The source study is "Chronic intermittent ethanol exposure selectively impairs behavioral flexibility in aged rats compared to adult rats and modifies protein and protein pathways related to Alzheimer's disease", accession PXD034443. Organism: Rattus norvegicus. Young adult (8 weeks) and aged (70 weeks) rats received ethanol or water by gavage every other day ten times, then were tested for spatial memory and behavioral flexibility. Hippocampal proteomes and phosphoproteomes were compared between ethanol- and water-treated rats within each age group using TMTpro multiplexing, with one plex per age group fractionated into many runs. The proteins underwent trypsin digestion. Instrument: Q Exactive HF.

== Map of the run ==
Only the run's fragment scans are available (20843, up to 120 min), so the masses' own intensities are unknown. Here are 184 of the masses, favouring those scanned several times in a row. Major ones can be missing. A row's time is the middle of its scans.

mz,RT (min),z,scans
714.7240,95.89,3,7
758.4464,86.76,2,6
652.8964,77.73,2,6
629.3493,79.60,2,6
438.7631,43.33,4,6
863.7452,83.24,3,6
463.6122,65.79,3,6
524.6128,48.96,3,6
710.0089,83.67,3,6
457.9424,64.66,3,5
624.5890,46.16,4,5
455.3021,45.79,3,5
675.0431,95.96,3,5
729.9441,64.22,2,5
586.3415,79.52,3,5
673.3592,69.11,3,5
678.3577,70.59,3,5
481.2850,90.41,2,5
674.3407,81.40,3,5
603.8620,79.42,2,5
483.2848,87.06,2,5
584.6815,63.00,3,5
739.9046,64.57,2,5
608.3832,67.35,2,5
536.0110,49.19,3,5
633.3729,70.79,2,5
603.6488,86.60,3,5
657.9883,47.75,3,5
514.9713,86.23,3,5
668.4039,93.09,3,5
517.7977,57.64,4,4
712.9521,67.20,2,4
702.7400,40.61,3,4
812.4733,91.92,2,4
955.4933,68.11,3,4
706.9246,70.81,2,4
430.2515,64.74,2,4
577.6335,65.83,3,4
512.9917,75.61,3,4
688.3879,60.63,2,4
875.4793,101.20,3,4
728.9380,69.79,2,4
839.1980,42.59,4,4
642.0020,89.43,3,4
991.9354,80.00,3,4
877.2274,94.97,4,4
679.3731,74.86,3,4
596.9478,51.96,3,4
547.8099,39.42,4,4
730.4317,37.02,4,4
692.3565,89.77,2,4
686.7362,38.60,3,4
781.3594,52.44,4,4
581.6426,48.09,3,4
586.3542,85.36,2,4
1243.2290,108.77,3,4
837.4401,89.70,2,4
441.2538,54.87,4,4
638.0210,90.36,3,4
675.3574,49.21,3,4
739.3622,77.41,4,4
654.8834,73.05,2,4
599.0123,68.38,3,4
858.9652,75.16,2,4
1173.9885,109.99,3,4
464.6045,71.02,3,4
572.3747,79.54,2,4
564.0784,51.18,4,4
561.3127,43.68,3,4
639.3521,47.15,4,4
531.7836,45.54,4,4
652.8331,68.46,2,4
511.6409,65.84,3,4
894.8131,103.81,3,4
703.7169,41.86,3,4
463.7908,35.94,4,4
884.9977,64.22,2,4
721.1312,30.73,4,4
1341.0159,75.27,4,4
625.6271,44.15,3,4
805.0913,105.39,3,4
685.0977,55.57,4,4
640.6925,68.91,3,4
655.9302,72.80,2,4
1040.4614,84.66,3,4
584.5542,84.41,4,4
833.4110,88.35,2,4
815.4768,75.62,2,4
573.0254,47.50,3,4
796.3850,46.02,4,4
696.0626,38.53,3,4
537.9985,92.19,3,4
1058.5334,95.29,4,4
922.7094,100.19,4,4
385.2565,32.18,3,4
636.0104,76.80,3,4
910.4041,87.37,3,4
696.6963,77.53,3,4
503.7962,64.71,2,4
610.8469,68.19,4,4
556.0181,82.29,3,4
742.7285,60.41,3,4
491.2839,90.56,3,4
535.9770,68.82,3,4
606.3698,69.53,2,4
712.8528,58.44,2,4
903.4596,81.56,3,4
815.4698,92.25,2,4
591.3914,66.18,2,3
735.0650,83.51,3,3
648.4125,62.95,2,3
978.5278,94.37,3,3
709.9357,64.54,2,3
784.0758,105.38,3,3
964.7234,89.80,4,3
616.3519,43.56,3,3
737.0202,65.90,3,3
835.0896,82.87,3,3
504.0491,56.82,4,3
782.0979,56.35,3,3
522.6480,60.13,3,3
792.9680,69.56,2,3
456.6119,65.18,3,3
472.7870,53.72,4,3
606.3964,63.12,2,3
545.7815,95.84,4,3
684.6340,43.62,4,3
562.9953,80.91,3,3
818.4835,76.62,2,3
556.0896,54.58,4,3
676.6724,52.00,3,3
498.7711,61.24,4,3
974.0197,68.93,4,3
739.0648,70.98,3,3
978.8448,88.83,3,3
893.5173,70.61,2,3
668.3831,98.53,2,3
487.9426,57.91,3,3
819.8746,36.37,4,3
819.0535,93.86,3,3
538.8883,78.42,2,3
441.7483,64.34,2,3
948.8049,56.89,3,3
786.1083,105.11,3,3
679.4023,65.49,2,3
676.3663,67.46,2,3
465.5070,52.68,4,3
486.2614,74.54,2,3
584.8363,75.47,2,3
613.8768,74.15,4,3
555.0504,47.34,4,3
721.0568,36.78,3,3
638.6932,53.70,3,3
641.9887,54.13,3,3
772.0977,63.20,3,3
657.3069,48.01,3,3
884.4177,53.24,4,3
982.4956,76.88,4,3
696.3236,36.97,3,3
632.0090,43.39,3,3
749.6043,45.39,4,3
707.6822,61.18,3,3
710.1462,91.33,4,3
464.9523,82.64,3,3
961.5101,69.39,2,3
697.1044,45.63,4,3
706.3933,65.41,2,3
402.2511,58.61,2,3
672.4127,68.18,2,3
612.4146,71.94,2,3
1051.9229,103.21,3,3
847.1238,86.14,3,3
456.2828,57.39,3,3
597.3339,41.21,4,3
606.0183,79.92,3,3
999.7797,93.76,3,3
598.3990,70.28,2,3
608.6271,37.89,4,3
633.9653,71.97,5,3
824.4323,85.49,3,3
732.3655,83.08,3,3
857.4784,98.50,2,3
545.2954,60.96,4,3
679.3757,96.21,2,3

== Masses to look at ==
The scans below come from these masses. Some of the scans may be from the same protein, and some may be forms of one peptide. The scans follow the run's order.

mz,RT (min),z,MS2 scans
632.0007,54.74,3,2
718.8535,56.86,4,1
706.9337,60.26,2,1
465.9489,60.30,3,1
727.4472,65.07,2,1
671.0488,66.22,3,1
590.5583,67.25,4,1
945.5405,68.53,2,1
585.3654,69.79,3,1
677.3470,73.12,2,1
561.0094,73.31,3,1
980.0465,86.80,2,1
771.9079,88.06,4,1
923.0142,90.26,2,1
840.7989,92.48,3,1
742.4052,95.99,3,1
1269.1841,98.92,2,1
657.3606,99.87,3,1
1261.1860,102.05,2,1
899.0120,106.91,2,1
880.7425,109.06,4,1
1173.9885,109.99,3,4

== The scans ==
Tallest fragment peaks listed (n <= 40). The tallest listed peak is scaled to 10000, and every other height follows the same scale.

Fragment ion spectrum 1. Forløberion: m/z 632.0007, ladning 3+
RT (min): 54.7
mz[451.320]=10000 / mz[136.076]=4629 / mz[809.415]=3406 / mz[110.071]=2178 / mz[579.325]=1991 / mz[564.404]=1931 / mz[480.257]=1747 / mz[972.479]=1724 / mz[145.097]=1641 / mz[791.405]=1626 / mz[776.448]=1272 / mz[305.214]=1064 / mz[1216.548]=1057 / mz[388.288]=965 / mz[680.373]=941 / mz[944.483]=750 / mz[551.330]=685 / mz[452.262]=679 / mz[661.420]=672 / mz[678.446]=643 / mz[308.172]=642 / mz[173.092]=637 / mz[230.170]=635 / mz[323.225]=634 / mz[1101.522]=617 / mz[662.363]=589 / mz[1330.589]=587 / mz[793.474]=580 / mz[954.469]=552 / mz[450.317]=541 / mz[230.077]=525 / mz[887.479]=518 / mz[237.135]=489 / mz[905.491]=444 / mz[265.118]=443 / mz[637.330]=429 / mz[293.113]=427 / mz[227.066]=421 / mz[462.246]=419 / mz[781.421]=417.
Explained peaks: 451.320 y1, 136.076 imm. Y, 809.415 b8, 110.071 imm. H, 579.325 b6, 564.404 y2, 480.257 b5, 972.479 b9, 145.097 a2, 791.405 b8-18, 776.448 y4-17, 305.214 tag ion, 1216.548 b11, 680.373 b7, 944.483 a9, 551.330 a6, 452.262 a5, 661.420 y3-17, 678.446 y3, 308.172 GLH internal, 173.092 b2, 1101.522 b10, 662.363 b7-18, 1330.589 b12, 793.474 y4, 954.469 b9-18, 230.077 DN internal, 237.135 HV internal, 905.491 y5-17, 265.118 EY-28 internal, 293.113 EY internal, 462.246 b5-18, 781.421 a8
Leading candidate: TAGLHVTEYEDNLK(tmtpro) [0.99]
Protein: Electron transfer flavoprotein-ubiquinone oxidoreductase, mitochondrial (Etfdh, Q6UPE1)

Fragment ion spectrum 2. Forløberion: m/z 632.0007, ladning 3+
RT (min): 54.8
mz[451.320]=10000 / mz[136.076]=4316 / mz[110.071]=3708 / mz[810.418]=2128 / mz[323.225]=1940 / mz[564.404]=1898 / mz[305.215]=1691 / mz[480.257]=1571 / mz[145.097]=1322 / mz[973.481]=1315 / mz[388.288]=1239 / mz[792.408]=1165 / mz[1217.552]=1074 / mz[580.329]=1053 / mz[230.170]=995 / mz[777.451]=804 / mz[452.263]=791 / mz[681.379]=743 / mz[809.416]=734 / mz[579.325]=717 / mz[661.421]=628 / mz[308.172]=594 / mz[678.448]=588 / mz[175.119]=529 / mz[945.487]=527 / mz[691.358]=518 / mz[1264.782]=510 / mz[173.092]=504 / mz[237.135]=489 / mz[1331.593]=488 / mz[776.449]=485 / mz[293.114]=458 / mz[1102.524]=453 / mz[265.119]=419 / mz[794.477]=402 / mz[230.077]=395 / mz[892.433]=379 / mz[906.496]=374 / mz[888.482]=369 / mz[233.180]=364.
The same precursor as scan 1 and at about the same time. The peaks in common include that scan's b2, b5, b6, b8, y1, y2 and y3.
Explained peaks: 451.320 y1, 136.076 imm. Y, 110.071 imm. H, 564.404 y2, 305.215 tag ion, 480.257 b5, 145.097 a2, 452.263 a5, 809.416 b8, 579.325 b6, 661.421 y3-17, 308.172 GLH internal, 678.448 y3, 173.092 b2, 237.135 HV internal, 776.449 y4-17, 293.114 EY internal, 265.119 EY-28 internal, 230.077 DN internal
Leading candidate: TAGLHVTEYEDNLK(tmtpro) [0.99]
Protein: Electron transfer flavoprotein-ubiquinone oxidoreductase, mitochondrial (Etfdh, Q6UPE1)

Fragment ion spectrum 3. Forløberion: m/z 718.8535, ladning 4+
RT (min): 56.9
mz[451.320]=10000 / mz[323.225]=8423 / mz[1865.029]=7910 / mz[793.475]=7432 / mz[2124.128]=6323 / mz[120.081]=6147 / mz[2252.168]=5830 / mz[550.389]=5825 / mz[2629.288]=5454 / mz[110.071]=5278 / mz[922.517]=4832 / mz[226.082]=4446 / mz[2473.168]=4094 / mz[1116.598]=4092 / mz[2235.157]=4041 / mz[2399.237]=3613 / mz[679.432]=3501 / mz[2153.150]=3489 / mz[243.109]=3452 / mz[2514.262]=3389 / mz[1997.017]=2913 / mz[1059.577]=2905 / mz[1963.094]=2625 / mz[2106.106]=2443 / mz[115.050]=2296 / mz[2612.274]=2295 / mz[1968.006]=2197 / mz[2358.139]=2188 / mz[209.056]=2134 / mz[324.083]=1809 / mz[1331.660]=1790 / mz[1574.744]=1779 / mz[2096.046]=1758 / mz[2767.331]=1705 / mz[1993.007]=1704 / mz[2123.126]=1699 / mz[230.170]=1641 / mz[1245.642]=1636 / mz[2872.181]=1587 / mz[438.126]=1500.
Explained peaks: 451.320 y1, 793.475 y4, 120.081 imm. F, 550.389 y2, 110.071 imm. H, 922.517 y5, 1116.598 y7, 679.432 y3, 1059.577 y6, 2096.046 y15, 1245.642 y8
Leading candidate: (tmtpro)-NQDDFEC(cam)VTTLEGHENEVK(tmtpro) [0.99]
Protein: Probable cytosolic iron-sulfur protein assembly protein CIAO1 (Ciao1, Q5M7T1)

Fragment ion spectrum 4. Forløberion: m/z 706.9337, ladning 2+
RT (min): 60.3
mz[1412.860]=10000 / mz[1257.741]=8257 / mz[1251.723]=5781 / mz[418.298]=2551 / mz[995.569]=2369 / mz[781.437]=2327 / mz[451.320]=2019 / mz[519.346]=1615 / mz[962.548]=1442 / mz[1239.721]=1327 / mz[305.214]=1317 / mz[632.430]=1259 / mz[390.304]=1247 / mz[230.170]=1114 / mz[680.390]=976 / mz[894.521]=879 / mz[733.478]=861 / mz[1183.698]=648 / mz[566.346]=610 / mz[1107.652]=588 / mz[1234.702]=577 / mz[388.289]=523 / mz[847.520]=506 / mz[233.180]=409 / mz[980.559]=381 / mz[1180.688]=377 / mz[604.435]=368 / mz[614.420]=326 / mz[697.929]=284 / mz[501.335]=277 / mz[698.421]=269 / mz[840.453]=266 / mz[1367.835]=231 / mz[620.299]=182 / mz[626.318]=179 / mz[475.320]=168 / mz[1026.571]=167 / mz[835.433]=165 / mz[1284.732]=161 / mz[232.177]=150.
Explained peaks: 1412.860 p, 418.298 b1, 995.569 y6, 781.437 y4, 451.320 y1, 519.346 b2, 962.548 b6, 305.214 tag ion, 632.430 b3, 390.304 a1, 680.390 y3, 894.521 y5, 733.478 b4, 566.346 y2, 847.520 b5, 604.435 a3, 614.420 b3-18, 697.929 p-18^2, 501.335 b2-18, 698.421 p-17^2
Leading candidate: (tmtpro)-ITITNDK(tmtpro) [0.99]
Protein: Heat shock cognate 71 kDa protein (Hspa8, P63018) (or a close relative)

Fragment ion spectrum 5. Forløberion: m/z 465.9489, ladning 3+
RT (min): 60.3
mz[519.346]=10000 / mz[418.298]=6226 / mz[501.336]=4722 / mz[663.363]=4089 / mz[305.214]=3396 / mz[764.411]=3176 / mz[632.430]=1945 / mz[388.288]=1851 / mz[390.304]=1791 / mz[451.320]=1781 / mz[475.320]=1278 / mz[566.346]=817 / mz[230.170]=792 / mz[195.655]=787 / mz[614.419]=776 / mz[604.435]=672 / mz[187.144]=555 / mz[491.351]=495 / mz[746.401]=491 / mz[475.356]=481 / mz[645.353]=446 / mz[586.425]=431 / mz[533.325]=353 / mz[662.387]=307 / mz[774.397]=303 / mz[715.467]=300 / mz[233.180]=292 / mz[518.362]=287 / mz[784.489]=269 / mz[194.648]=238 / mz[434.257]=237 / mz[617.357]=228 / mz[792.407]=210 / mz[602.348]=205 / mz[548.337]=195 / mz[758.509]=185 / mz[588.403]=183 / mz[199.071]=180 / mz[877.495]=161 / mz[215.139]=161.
Compared with scan 4, this peptide measures about 17.03 Da lighter. Recurring here: that scan's b1, b2, b3, y1 and y2. Moved by the same mass: scan 4's y3 to 663.363, y4 to 764.411, y5 to 877.495.
Explained peaks: 519.346 b2, 418.298 b1, 501.336 b2-18, 663.363 y3, 305.214 tag ion, 764.411 y4, 632.430 b3, 390.304 a1, 451.320 y1, 566.346 y2, 614.419 b3-18, 604.435 a3, 187.144 TI-28 internal, 491.351 a2, 746.401 y4-18, 645.353 y3-18, 715.467 b4-18, 548.337 y2-18, 199.071 TN(-nh3) internal, 877.495 y5, 215.139 TI internal
Leading candidate: (tmtpro)-ITITN(-nh3)DK(tmtpro) [0.75]
Protein: Heat shock cognate 71 kDa protein (Hspa8, P63018) (or a close relative), if the peptide is right

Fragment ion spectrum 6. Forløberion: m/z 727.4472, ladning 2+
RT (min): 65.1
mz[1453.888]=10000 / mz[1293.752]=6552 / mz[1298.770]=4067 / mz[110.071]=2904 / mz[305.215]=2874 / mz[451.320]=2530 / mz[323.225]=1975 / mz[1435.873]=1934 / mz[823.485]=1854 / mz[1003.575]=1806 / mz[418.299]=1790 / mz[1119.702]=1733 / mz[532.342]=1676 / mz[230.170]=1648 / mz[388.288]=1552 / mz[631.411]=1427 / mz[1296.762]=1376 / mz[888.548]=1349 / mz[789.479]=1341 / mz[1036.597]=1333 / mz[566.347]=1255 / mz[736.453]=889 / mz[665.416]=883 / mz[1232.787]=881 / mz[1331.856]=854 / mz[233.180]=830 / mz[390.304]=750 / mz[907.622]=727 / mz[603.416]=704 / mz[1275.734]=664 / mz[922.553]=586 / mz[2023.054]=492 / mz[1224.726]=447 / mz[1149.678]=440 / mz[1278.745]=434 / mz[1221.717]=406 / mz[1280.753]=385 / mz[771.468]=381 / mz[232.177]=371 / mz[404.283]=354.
Explained peaks: 1453.888 p, 305.215 tag ion, 451.320 y1, 823.485 y5, 1003.575 b7, 418.299 b1, 532.342 b2, 631.411 b3, 888.548 b6, 789.479 b5, 1036.597 y7, 566.347 y2, 736.453 y4, 665.416 y3, 390.304 a1, 603.416 a3, 922.553 y6, 771.468 b5-18
Leading candidate: (tmtpro)-LNVSAVDK(tmtpro) [0.99]
Protein: Heat shock cognate 71 kDa protein (Hspa8, P63018)

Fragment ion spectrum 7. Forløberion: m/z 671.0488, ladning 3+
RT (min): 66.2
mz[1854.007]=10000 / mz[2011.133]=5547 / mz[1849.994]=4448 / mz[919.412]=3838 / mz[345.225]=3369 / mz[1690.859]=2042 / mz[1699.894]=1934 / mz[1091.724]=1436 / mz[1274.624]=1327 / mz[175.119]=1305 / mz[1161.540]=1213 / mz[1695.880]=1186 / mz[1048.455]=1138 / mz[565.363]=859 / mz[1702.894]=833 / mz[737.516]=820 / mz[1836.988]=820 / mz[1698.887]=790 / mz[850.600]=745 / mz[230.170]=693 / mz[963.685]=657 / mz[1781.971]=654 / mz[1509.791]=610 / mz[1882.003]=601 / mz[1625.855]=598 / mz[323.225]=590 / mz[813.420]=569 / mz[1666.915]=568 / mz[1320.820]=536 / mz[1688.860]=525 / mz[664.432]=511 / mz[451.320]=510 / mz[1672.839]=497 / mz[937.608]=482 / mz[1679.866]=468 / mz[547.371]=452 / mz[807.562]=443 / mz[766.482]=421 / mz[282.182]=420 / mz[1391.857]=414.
Explained peaks: 2011.133 p, 919.412 y8, 345.225 y3, 1274.624 y11, 175.119 y1, 1161.540 y10, 1048.455 y9, 737.516 b1, 850.600 b2, 963.685 b3, 1666.915 b9, 1320.820 b6, 1391.857 b7
Leading candidate: (tmtpro)-K(tmtpro)IIEPMAC(cam)DGLR [0.99]
Protein: Plasma membrane calcium-transporting ATPase 3 (Atp2b3, Q64568)

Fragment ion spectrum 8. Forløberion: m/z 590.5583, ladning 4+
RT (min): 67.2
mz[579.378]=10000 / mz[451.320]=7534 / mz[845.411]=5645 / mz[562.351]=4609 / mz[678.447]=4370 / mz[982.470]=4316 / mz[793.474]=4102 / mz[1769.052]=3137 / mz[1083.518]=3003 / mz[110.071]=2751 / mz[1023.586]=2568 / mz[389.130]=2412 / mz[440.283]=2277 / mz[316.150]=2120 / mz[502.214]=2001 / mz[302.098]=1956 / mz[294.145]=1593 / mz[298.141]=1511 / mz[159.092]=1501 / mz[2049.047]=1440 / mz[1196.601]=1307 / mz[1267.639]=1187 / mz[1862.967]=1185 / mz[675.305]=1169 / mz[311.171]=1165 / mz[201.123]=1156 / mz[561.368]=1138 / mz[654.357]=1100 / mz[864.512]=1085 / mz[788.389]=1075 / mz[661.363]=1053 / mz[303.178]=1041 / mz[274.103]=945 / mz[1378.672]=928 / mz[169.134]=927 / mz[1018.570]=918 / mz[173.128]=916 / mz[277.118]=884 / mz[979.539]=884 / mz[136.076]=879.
Explained peaks: 845.411 y7, 982.470 y8, 1083.518 y9, 110.071 imm. H, 159.092 imm. W, 1196.601 y10, 1267.639 y11, 675.305 y5, 788.389 y6, 303.178 y2, 1378.672 y12-17, 136.076 imm. Y
Leading candidate: (tmtpro)-NPVWYQALTHGLNEEQR [0.99]
Protein: Importin 7 (Predicted), isoform CRA_c (Ipo7, A6I801)

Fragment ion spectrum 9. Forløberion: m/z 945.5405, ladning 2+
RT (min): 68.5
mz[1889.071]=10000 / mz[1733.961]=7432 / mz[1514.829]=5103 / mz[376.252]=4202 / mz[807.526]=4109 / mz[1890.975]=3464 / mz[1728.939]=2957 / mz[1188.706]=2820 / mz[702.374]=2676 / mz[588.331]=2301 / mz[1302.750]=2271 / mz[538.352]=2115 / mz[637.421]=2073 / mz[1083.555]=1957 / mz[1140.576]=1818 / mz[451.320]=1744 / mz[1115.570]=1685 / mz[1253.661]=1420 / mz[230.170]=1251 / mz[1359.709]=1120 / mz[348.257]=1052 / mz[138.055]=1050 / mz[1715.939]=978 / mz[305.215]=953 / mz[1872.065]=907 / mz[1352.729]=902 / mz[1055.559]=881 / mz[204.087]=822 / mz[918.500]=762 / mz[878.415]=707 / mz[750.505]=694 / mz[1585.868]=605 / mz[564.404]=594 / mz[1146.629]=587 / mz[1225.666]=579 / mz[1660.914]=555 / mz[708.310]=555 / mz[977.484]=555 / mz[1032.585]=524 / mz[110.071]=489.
Explained peaks: 1514.829 y11, 376.252 b1, 807.526 y5, 1188.706 y8, 702.374 b4, 588.331 b3, 1302.750 y9, 538.352 y2, 637.421 y3, 1083.555 b7, 1140.576 b8, 451.320 y1, 1253.661 b9, 348.257 a1, 305.215 tag ion, 1352.729 b10, 1055.559 a7, 750.505 y4, 1225.666 a9, 708.310 PDNPFH internal, 110.071 imm. H
Leading candidate: (tmtpro)-APDNPFHGIVSK(tmtpro) [0.99]
Protein: Vacuolar protein sorting-associated protein 53 homolog (Vps53, A6HGU5)

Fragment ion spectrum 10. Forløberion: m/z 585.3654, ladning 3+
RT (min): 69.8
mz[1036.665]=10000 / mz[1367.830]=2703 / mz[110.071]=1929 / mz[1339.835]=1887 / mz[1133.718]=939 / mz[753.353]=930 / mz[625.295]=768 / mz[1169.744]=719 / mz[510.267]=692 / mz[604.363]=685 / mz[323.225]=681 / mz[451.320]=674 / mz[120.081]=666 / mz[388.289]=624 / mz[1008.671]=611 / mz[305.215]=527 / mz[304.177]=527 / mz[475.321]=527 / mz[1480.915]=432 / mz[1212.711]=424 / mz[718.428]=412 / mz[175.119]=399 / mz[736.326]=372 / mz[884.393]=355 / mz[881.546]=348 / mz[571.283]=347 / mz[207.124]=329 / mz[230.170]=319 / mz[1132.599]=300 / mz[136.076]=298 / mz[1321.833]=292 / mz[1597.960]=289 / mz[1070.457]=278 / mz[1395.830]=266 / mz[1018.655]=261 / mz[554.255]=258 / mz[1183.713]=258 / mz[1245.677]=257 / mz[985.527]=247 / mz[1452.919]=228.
Explained peaks: 1036.665 b4, 1367.830 b7, 110.071 imm. H, 1339.835 a7, 1133.718 b5, 604.363 b3, 1008.671 a4, 305.215 tag ion, 475.321 b2, 1480.915 b8, 718.428 y7, 1018.655 b4-18, 1452.919 a8
Leading candidate: (tmtpro)-GLEK(tmtpro)PPHLAAL [0.99]
Protein: N-acylneuraminate cytidylyltransferase (Cmas, P69060)

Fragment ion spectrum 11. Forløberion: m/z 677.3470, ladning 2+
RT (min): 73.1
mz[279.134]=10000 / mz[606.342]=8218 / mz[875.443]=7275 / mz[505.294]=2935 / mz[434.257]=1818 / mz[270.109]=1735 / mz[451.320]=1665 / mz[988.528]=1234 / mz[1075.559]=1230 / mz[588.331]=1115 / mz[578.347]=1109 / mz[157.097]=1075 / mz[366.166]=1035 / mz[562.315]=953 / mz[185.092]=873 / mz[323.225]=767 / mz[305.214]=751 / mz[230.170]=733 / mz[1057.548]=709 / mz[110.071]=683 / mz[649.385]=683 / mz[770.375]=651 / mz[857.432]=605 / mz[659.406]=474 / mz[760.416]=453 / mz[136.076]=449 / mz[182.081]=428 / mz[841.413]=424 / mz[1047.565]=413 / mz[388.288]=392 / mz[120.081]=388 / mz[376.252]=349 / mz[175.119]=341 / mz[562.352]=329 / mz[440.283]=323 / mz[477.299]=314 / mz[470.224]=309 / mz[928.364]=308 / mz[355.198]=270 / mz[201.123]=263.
Explained peaks: 279.134 y2, 606.342 b3, 875.443 b6, 505.294 b2, 434.257 b1, 270.109 PGD internal, 988.528 b7, 1075.559 b8, 588.331 b3-18, 578.347 a3, 157.097 SP-28 internal, 366.166 y3, 185.092 SP internal, 305.214 tag ion, 1057.548 b8-18, 857.432 b6-18, 760.416 b5, 136.076 imm. Y, 182.081 y1, 1047.565 a8, 477.299 a2, 470.224 PGDIS internal, 201.123 IS internal
Leading candidate: (tmtpro)-EATPGDISPY [0.99]
Protein: Importin 7 (Predicted), isoform CRA_c (Ipo7, A6I801)

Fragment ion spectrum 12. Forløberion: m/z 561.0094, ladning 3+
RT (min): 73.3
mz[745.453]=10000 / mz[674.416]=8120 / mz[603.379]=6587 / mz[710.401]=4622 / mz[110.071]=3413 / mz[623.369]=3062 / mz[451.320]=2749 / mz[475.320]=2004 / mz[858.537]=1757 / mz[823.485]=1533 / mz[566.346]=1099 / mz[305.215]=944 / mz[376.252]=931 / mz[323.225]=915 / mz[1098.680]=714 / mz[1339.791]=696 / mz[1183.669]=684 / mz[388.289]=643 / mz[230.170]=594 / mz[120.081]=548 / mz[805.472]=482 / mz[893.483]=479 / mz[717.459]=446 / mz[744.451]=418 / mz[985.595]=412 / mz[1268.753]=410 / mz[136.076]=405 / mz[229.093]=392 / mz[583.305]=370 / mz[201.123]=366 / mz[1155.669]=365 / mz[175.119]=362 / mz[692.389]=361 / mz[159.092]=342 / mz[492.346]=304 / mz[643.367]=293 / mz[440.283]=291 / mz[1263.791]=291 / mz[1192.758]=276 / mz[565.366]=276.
Explained peaks: 745.453 b5, 674.416 b4, 603.379 b3, 710.401 y4, 623.369 y3, 451.320 y1, 475.320 b2, 858.537 b6, 823.485 y5, 566.346 y2, 305.215 tag ion, 376.252 b1, 805.472 y5-18, 717.459 a5, 201.123 LS internal, 692.389 y4-18
Leading candidate: (tmtpro)-AVQAAILSGDK(tmtpro) [0.99]
Protein: Heat shock cognate 71 kDa protein (Hspa8, P63018)

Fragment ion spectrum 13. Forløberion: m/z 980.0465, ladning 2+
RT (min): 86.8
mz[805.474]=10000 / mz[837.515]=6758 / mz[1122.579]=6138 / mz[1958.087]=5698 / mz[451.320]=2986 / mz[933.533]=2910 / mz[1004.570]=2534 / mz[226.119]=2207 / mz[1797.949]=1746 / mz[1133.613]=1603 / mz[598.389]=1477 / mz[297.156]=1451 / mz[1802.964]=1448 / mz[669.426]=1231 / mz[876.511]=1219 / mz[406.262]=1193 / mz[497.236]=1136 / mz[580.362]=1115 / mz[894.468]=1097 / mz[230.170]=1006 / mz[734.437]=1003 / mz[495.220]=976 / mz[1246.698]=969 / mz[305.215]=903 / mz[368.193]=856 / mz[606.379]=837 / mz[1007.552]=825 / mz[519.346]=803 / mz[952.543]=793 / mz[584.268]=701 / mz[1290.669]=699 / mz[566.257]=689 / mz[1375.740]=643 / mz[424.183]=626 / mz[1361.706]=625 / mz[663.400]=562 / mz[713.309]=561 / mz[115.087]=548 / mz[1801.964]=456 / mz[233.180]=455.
Explained peaks: 837.515 y5, 1122.579 b8, 451.320 y1, 598.389 y2, 669.426 y3, 406.262 b1, 894.468 b6, 734.437 b5, 305.215 tag ion, 606.379 b3, 1007.552 b7, 519.346 b2, 952.543 y6, 1290.669 b10, 1361.706 b11, 663.400 b4
Leading candidate: (tmtpro)-TLSGAC(cam)LDPAAFK(tmtpro) [0.99]
Protein: Electron transfer flavoprotein-ubiquinone oxidoreductase, mitochondrial (Etfdh, Q6UPE1)

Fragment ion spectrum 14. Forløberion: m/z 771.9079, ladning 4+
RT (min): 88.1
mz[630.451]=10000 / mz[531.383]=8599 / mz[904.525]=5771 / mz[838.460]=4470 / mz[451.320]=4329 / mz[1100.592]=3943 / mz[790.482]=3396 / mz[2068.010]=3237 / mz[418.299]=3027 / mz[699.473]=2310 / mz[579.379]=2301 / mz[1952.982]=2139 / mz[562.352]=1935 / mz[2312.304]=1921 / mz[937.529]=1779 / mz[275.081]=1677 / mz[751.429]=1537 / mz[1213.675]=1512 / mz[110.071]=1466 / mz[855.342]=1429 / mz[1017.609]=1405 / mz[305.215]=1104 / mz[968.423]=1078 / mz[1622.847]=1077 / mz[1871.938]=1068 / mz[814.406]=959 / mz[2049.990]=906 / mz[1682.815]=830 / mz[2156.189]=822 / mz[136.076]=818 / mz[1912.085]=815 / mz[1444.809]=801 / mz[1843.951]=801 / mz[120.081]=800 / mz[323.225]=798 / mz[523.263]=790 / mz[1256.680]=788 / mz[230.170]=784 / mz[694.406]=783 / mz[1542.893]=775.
Explained peaks: 630.451 b3, 531.383 b2, 904.525 b5, 838.460 y5, 451.320 y1, 1100.592 y7, 790.482 b4, 2068.010 y16, 418.299 b1, 579.379 y2, 1952.982 y15, 562.352 y2-17, 937.529 y6, 275.081 C(cam)N internal, 751.429 y4, 1213.675 y8, 110.071 imm. H, 1017.609 b6, 305.215 tag ion, 1622.847 y12, 1871.938 b14, 2049.990 y16-18, 136.076 imm. Y, 1843.951 a14, 694.406 y3
Leading candidate: (tmtpro)-LLVC(cam)NIDGC(cam)LTNGHIYVSGDQK(tmtpro) [0.99]
Protein: N-acylneuraminate cytidylyltransferase (Cmas, P69060)

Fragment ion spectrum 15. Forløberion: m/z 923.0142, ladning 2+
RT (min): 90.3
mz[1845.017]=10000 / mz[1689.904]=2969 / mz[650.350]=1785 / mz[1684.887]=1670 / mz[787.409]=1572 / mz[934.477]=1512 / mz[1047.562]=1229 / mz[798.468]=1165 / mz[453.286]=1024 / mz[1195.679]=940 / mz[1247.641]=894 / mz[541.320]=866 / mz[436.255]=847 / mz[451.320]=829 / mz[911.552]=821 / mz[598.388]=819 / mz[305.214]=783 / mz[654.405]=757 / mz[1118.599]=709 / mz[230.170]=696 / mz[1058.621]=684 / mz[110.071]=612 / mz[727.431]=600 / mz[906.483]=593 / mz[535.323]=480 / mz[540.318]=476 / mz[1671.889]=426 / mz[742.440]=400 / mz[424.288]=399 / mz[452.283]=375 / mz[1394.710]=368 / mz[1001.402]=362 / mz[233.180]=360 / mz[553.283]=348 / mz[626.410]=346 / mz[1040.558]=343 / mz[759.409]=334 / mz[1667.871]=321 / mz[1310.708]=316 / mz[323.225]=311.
Explained peaks: 1845.017 p, 650.350 b3, 787.409 b4, 934.477 b5, 1047.562 b6, 798.468 y4, 1195.679 y7, 1247.641 b8, 436.255 b1, 451.320 y1, 911.552 y5, 598.388 y2, 305.214 tag ion, 1118.599 b7, 1058.621 y6, 110.071 imm. H, 727.431 y3, 906.483 a5, 535.323 b2, 1394.710 b9, 759.409 a4, 1310.708 y8
Leading candidate: (tmtpro)-MVN(deam)HFIAEFK(tmtpro) [0.99]
Protein: Heat shock cognate 71 kDa protein (Hspa8, P63018)

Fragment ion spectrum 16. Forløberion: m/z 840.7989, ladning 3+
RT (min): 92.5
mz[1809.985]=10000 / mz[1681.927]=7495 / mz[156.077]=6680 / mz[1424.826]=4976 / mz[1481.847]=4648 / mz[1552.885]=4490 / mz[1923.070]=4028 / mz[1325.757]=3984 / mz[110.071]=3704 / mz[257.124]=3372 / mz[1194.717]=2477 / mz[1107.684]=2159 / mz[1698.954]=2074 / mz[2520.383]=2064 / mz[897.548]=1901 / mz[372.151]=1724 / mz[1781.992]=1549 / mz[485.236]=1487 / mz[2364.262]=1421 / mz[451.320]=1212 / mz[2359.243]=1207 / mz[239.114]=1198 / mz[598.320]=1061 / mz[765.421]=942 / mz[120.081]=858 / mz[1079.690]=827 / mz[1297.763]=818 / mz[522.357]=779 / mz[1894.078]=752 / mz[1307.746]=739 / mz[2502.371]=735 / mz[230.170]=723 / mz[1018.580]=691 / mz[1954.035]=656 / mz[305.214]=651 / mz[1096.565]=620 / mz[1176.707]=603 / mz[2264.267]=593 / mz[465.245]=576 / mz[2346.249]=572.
Explained peaks: 1809.985 b11, 1681.927 b10, 156.077 y1, 1424.826 b7, 1481.847 b8, 1552.885 b9, 1923.070 b12, 1325.757 b6, 110.071 imm. H, 257.124 y2, 1194.717 b5, 1107.684 b4, 2520.383 p, 897.548 b2, 372.151 y3, 1781.992 a11, 485.236 y4, 239.114 y2-18, 598.320 y5, 1079.690 a4, 1297.763 a6, 1307.746 b6-18, 1018.580 b13^2, 305.214 tag ion, 1096.565 y10, 1176.707 b5-18, 2264.267 b15, 465.245 b1
Leading candidate: (tmtpro)-C(cam)K(tmtpro)PISMVGAEQLLLDTH [0.99]
Protein: Vacuolar protein sorting-associated protein 53 homolog (Vps53, A6HGU5)

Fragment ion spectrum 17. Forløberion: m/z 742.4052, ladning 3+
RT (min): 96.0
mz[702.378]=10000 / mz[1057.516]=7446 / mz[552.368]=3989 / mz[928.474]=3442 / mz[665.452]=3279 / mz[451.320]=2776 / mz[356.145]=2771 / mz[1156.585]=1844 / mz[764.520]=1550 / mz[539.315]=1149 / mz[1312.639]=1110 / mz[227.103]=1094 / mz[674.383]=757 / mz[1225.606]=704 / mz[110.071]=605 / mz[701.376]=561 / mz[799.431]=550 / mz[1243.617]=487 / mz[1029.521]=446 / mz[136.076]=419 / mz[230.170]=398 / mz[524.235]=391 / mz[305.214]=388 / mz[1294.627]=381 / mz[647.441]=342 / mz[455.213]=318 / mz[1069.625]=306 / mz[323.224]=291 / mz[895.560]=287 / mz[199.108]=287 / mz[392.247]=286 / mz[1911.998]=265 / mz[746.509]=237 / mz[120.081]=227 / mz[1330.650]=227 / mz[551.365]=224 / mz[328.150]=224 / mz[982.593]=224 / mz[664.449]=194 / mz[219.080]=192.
Explained peaks: 702.378 b3, 1057.516 b6, 552.368 y2, 928.474 b5, 665.452 y3, 451.320 y1, 356.145 PEE internal, 1156.585 b7, 764.520 y4, 539.315 b2, 1312.639 b9-18, 227.103 PE internal, 674.383 a3, 1225.606 b8-18, 799.431 b4, 1243.617 b8, 1029.521 a6, 136.076 imm. Y, 305.214 tag ion, 647.441 y3-18, 455.213 PEEV internal, 1069.625 y7, 895.560 y5, 199.108 PE-28 internal, 392.247 b1, 746.509 y4-18, 120.081 imm. F, 1330.650 b9, 982.593 y6, 219.080 SM internal
Leading candidate: (tmtpro)-SFYPEEVSSMVLTK(tmtpro) [0.99]
Protein: Heat shock cognate 71 kDa protein (Hspa8, P63018)

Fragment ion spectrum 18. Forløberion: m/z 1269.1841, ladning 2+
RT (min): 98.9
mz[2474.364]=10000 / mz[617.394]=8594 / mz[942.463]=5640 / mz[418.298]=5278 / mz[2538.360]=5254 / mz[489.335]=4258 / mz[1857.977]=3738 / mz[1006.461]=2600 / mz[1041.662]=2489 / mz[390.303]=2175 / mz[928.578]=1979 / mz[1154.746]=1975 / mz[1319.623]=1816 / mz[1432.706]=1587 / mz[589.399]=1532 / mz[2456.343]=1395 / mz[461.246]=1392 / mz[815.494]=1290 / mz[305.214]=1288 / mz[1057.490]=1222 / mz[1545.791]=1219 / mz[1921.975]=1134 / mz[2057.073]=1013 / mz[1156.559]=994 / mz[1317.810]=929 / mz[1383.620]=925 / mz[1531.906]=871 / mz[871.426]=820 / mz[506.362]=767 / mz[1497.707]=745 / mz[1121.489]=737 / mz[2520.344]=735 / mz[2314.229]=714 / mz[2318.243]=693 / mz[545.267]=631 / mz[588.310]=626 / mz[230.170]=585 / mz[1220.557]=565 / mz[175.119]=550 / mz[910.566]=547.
Explained peaks: 617.394 b3, 942.463 y9-64, 418.298 b1, 489.335 b2, 1006.461 y9, 1041.662 b7, 390.303 a1, 928.578 b6, 1154.746 b8, 1319.623 y12-64, 1432.706 y13-64, 589.399 a3, 815.494 b5, 305.214 tag ion, 1057.490 y10-64, 1545.791 y14-64, 1156.559 y11-64, 1317.810 b9, 1383.620 y12, 1531.906 b11, 871.426 y8-64, 1121.489 y10, 588.310 y5-64, 1220.557 y11, 175.119 y1, 910.566 b6-18
Leading candidate: (tmtpro)-IAQPTLLLYVDAGPETM(ox)TQR [0.99]
Protein: Adenylate kinase isoenzyme 1 (Ak1, P39069)

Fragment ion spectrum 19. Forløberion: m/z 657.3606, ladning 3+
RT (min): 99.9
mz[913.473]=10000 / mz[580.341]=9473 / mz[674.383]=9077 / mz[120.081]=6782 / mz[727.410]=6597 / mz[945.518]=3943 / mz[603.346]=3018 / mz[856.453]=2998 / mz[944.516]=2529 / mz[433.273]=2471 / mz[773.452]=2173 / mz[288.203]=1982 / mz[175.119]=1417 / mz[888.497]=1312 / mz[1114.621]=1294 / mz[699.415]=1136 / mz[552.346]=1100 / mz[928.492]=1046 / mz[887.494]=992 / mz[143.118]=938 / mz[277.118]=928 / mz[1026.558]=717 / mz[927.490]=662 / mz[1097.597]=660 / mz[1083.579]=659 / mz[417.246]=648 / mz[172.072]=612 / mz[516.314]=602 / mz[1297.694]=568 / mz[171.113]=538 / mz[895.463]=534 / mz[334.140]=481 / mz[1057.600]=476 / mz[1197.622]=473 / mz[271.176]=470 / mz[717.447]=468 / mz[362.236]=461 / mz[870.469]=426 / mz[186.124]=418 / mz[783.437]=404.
Explained peaks: 913.473 b6, 580.341 b3, 674.383 y6, 120.081 imm. F, 727.410 b4, 603.346 y5, 856.453 b5, 944.516 y9, 433.273 b2, 773.452 y7, 288.203 y2, 175.119 y1, 1114.621 y11, 699.415 a4, 552.346 a3, 887.494 y8, 143.118 GL-28 internal, 277.118 FE internal, 1026.558 b7, 927.490 y9-17, 1097.597 y11-17, 1083.579 b8, 417.246 y3, 172.072 GN internal, 516.314 y4, 171.113 GL internal, 895.463 b6-18, 334.140 FEG internal, 1057.600 y10, 1197.622 b9, 271.176 y2-17, 362.236 b1, 870.469 y8-17
Leading candidate: (tmtpro)-GAFFEGLGNVASVELR [0.99]
Protein: Similar to human chromosome 17 open reading frame 75 (C10h17orf75, D3ZEJ9)

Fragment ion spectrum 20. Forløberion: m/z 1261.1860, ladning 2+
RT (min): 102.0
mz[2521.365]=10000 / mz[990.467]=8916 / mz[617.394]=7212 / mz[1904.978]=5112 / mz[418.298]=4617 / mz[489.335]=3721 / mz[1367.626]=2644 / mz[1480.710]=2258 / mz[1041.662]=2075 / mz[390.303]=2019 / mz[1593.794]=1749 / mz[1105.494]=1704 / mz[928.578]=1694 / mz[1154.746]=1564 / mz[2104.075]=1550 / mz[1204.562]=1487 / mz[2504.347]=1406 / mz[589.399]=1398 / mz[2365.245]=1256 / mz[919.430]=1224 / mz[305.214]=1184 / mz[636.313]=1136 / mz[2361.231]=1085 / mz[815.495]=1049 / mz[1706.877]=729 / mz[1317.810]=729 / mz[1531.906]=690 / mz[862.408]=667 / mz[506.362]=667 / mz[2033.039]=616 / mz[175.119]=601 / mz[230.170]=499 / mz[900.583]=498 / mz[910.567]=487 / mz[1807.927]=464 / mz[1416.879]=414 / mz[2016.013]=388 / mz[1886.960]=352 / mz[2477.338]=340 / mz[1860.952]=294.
Relative to scan 18, the neutral mass is about 16.00 Da lighter. Recurring here: scan 18's b3, b5, b6, b7, b8, b9, b11 and y1. Moved by the same mass: that scan's y9 to 990.467, y10 to 1105.494, y11 to 1204.562, y12 to 1367.626.
Explained peaks: 2521.365 p, 990.467 y9, 617.394 b3, 1904.978 y17, 418.298 b1, 489.335 b2, 1367.626 y12, 1480.710 y13, 1041.662 b7, 390.303 a1, 1593.794 y14, 1105.494 y10, 928.578 b6, 1154.746 b8, 2104.075 y19, 1204.562 y11, 589.399 a3, 919.430 y8, 305.214 tag ion, 636.313 y5, 815.495 b5, 1706.877 y15, 1317.810 b9, 1531.906 b11, 862.408 y7, 2033.039 y18, 175.119 y1, 900.583 a6, 910.567 b6-18, 1807.927 y16, 1416.879 b10, 2016.013 y18-17, 1886.960 y17-18
Leading candidate: (tmtpro)-IAQPTLLLYVDAGPETMTQR [0.99]
Protein: Adenylate kinase isoenzyme 1 (Ak1, P39069)

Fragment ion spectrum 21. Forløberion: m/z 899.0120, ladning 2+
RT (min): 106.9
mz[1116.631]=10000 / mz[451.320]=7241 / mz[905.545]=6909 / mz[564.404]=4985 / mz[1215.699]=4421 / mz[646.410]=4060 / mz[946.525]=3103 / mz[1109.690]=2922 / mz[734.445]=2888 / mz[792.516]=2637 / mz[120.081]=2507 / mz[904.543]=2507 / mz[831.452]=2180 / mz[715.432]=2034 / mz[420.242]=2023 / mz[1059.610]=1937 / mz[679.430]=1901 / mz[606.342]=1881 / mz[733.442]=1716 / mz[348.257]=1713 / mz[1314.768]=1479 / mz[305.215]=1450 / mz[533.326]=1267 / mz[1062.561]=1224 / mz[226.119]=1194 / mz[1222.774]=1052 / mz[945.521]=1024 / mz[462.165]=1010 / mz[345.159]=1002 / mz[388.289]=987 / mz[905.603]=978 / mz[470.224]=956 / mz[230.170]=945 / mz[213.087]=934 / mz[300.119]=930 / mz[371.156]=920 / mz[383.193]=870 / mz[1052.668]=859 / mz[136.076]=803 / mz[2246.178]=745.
Explained peaks: 451.320 y1, 564.404 y2, 1109.690 y7, 792.516 y4, 120.081 imm. F, 679.430 y3, 305.215 tag ion, 1222.774 y8, 462.165 b4, 345.159 C(cam)AL internal, 905.603 y5, 213.087 b2-18, 1052.668 y6
Leading candidate: TEC(cam)ALLGFLLDLK(tmtpro) [0.70] / TEC(cam)ALLGFILDLK(tmtpro) [0.25]
Leucine and isoleucine cannot be told apart here.
Protein: Plasma membrane calcium-transporting ATPase 3 (Atp2b3, Q64568) (or a close relative)

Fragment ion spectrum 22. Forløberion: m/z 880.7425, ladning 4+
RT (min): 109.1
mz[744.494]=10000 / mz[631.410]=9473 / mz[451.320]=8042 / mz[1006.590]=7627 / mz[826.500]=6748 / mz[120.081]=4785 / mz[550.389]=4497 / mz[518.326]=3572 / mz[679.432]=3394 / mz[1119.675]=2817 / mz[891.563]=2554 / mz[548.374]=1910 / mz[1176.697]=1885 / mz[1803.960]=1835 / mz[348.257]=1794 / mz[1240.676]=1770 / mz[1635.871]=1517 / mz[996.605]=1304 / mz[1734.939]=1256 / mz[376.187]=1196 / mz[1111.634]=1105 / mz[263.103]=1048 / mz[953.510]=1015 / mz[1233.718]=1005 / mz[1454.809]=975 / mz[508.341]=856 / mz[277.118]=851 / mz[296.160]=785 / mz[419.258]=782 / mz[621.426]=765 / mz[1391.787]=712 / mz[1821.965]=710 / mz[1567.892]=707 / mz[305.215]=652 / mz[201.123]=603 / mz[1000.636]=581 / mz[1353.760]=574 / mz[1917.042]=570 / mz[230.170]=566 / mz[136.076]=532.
Explained peaks: 744.494 b4, 631.410 b3, 451.320 y1, 1006.590 b6, 826.500 y4, 120.081 imm. F, 550.389 y2, 518.326 b2, 679.432 y3, 1119.675 b7, 891.563 b5, 1176.697 b8, 1240.676 y8, 1635.871 b13-18, 996.605 y6, 1734.939 b14-18, 376.187 IFD internal, 1111.634 y7, 263.103 FD internal, 1233.718 b9, 1454.809 y10, 277.118 FE internal, 419.258 b1, 1391.787 b11, 1821.965 b15-18, 1567.892 y11, 305.215 tag ion, 201.123 SI internal, 1353.760 y9
Leading candidate: (tmtpro)-NVLIFDLGGGTFDVSILTIEDGIFEVK(tmtpro) [0.99]
Protein: Heat shock cognate 71 kDa protein (Hspa8, P63018) (or a close relative)

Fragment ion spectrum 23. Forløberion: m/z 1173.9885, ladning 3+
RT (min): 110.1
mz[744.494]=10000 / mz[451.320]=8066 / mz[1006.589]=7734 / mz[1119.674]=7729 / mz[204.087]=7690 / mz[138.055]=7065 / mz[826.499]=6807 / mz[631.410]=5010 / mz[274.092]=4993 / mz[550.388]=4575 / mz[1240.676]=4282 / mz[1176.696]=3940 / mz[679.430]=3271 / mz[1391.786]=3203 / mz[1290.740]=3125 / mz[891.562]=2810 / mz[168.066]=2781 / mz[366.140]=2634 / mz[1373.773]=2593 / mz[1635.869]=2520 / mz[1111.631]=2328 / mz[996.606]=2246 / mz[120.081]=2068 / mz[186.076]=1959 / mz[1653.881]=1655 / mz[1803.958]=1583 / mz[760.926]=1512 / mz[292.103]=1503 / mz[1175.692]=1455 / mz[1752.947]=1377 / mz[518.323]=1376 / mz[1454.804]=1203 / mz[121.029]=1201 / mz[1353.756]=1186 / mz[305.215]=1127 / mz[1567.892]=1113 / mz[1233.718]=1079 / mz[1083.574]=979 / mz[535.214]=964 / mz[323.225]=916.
Same neutral mass as scan 22, in a different charge state. Shared peaks include that scan's y3, y4, y6, y7, y8, y9, y10 and y11.
Explained peaks: 744.494 b4, 451.320 y1, 1006.589 b6, 1119.674 b7, 826.499 y4, 631.410 b3, 550.388 y2, 1240.676 y8, 1176.696 b8, 679.430 y3, 1391.786 b11, 1290.740 b10, 891.562 b5, 1373.773 b11-18, 1635.869 b13-18, 1111.631 y7, 996.606 y6, 120.081 imm. F, 1653.881 b13, 1752.947 b14, 518.323 b2, 1454.804 y10, 1353.756 y9, 305.215 tag ion, 1567.892 y11, 1233.718 b9
Leading candidate: (tmtpro)-NVLIFDLGGGTFDVSILTIEDGIFEVK(tmtpro) [0.99]
Protein: Heat shock cognate 71 kDa protein (Hspa8, P63018) (or a close relative)

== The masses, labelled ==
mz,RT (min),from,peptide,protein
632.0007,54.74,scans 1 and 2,TAGLHVTEYEDNLK(tmtpro),Etfdh
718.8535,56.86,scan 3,(tmtpro)-NQDDFEC(cam)VTTLEGHENEVK(tmtpro),Ciao1
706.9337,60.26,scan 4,(tmtpro)-ITITNDK(tmtpro),Hspa8 (or a close relative)
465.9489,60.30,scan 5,(tmtpro)-ITITN(-nh3)DK(tmtpro) (uncertain),"Hspa8 (or a close relative), if the peptide is right"
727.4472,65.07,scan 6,(tmtpro)-LNVSAVDK(tmtpro),Hspa8
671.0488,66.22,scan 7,(tmtpro)-K(tmtpro)IIEPMAC(cam)DGLR,Atp2b3
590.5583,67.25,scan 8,(tmtpro)-NPVWYQALTHGLNEEQR,Ipo7
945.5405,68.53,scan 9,(tmtpro)-APDNPFHGIVSK(tmtpro),Vps53
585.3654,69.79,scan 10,(tmtpro)-GLEK(tmtpro)PPHLAAL,Cmas
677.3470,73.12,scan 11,(tmtpro)-EATPGDISPY,Ipo7
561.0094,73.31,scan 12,(tmtpro)-AVQAAILSGDK(tmtpro),Hspa8
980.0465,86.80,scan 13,(tmtpro)-TLSGAC(cam)LDPAAFK(tmtpro),Etfdh
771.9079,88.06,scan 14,(tmtpro)-LLVC(cam)NIDGC(cam)LTNGHIYVSGDQK(tmtpro),Cmas
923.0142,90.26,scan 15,(tmtpro)-MVN(deam)HFIAEFK(tmtpro),Hspa8
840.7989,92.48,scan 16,(tmtpro)-C(cam)K(tmtpro)PISMVGAEQLLLDTH,Vps53
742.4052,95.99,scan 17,(tmtpro)-SFYPEEVSSMVLTK(tmtpro),Hspa8
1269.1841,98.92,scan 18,(tmtpro)-IAQPTLLLYVDAGPETM(ox)TQR,Ak1
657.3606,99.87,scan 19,(tmtpro)-GAFFEGLGNVASVELR,C10h17orf75
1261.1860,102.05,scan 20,(tmtpro)-IAQPTLLLYVDAGPETMTQR,Ak1
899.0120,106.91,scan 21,TEC(cam)ALLGFLLDLK(tmtpro) (I or L uncertain),Atp2b3 (or a close relative)
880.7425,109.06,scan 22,(tmtpro)-NVLIFDLGGGTFDVSILTIEDGIFEVK(tmtpro),Hspa8 (or a close relative)
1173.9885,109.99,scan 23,(tmtpro)-NVLIFDLGGGTFDVSILTIEDGIFEVK(tmtpro),Hspa8 (or a close relative)

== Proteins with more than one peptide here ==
- Scans 1, 2 and 13: 2 peptides of Electron transfer flavoprotein-ubiquinone oxidoreductase, mitochondrial (Etfdh, Q6UPE1). These scans cover residues 112-124 and 426-439 of its 616 residues.
- Scans 4, 6, 12, 15, 17, 22 and 23: 6 peptides of Heat shock cognate 71 kDa protein (Hspa8, P63018). These scans cover residues 113-126, 194-220, 237-246, 374-384, 486-493 and 501-507 of its 646 residues. 2 of the peptides could also come from a close relative. Scan 5 may belong here too.
- Scans 7 and 21: 2 peptides of Plasma membrane calcium-transporting ATPase 3 (Atp2b3, Q64568). These scans cover residues 543-555 and 633-644 of its 1258 residues. 1 of the peptides could also come from a close relative.
- Scans 8 and 11: 2 peptides of Importin 7 (Predicted), isoform CRA_c (Ipo7, A6I801). These scans cover residues 72-81 and 973-989 of its 1038 residues.
- Scans 9 and 16: 2 peptides of Vacuolar protein sorting-associated protein 53 homolog (Vps53, A6HGU5). These scans cover residues 412-423 and 685-701 of its 832 residues.
- Scans 10 and 14: 2 peptides of N-acylneuraminate cytidylyltransferase (Cmas, P69060). These scans cover residues 36-46 and 275-296 of its 432 residues.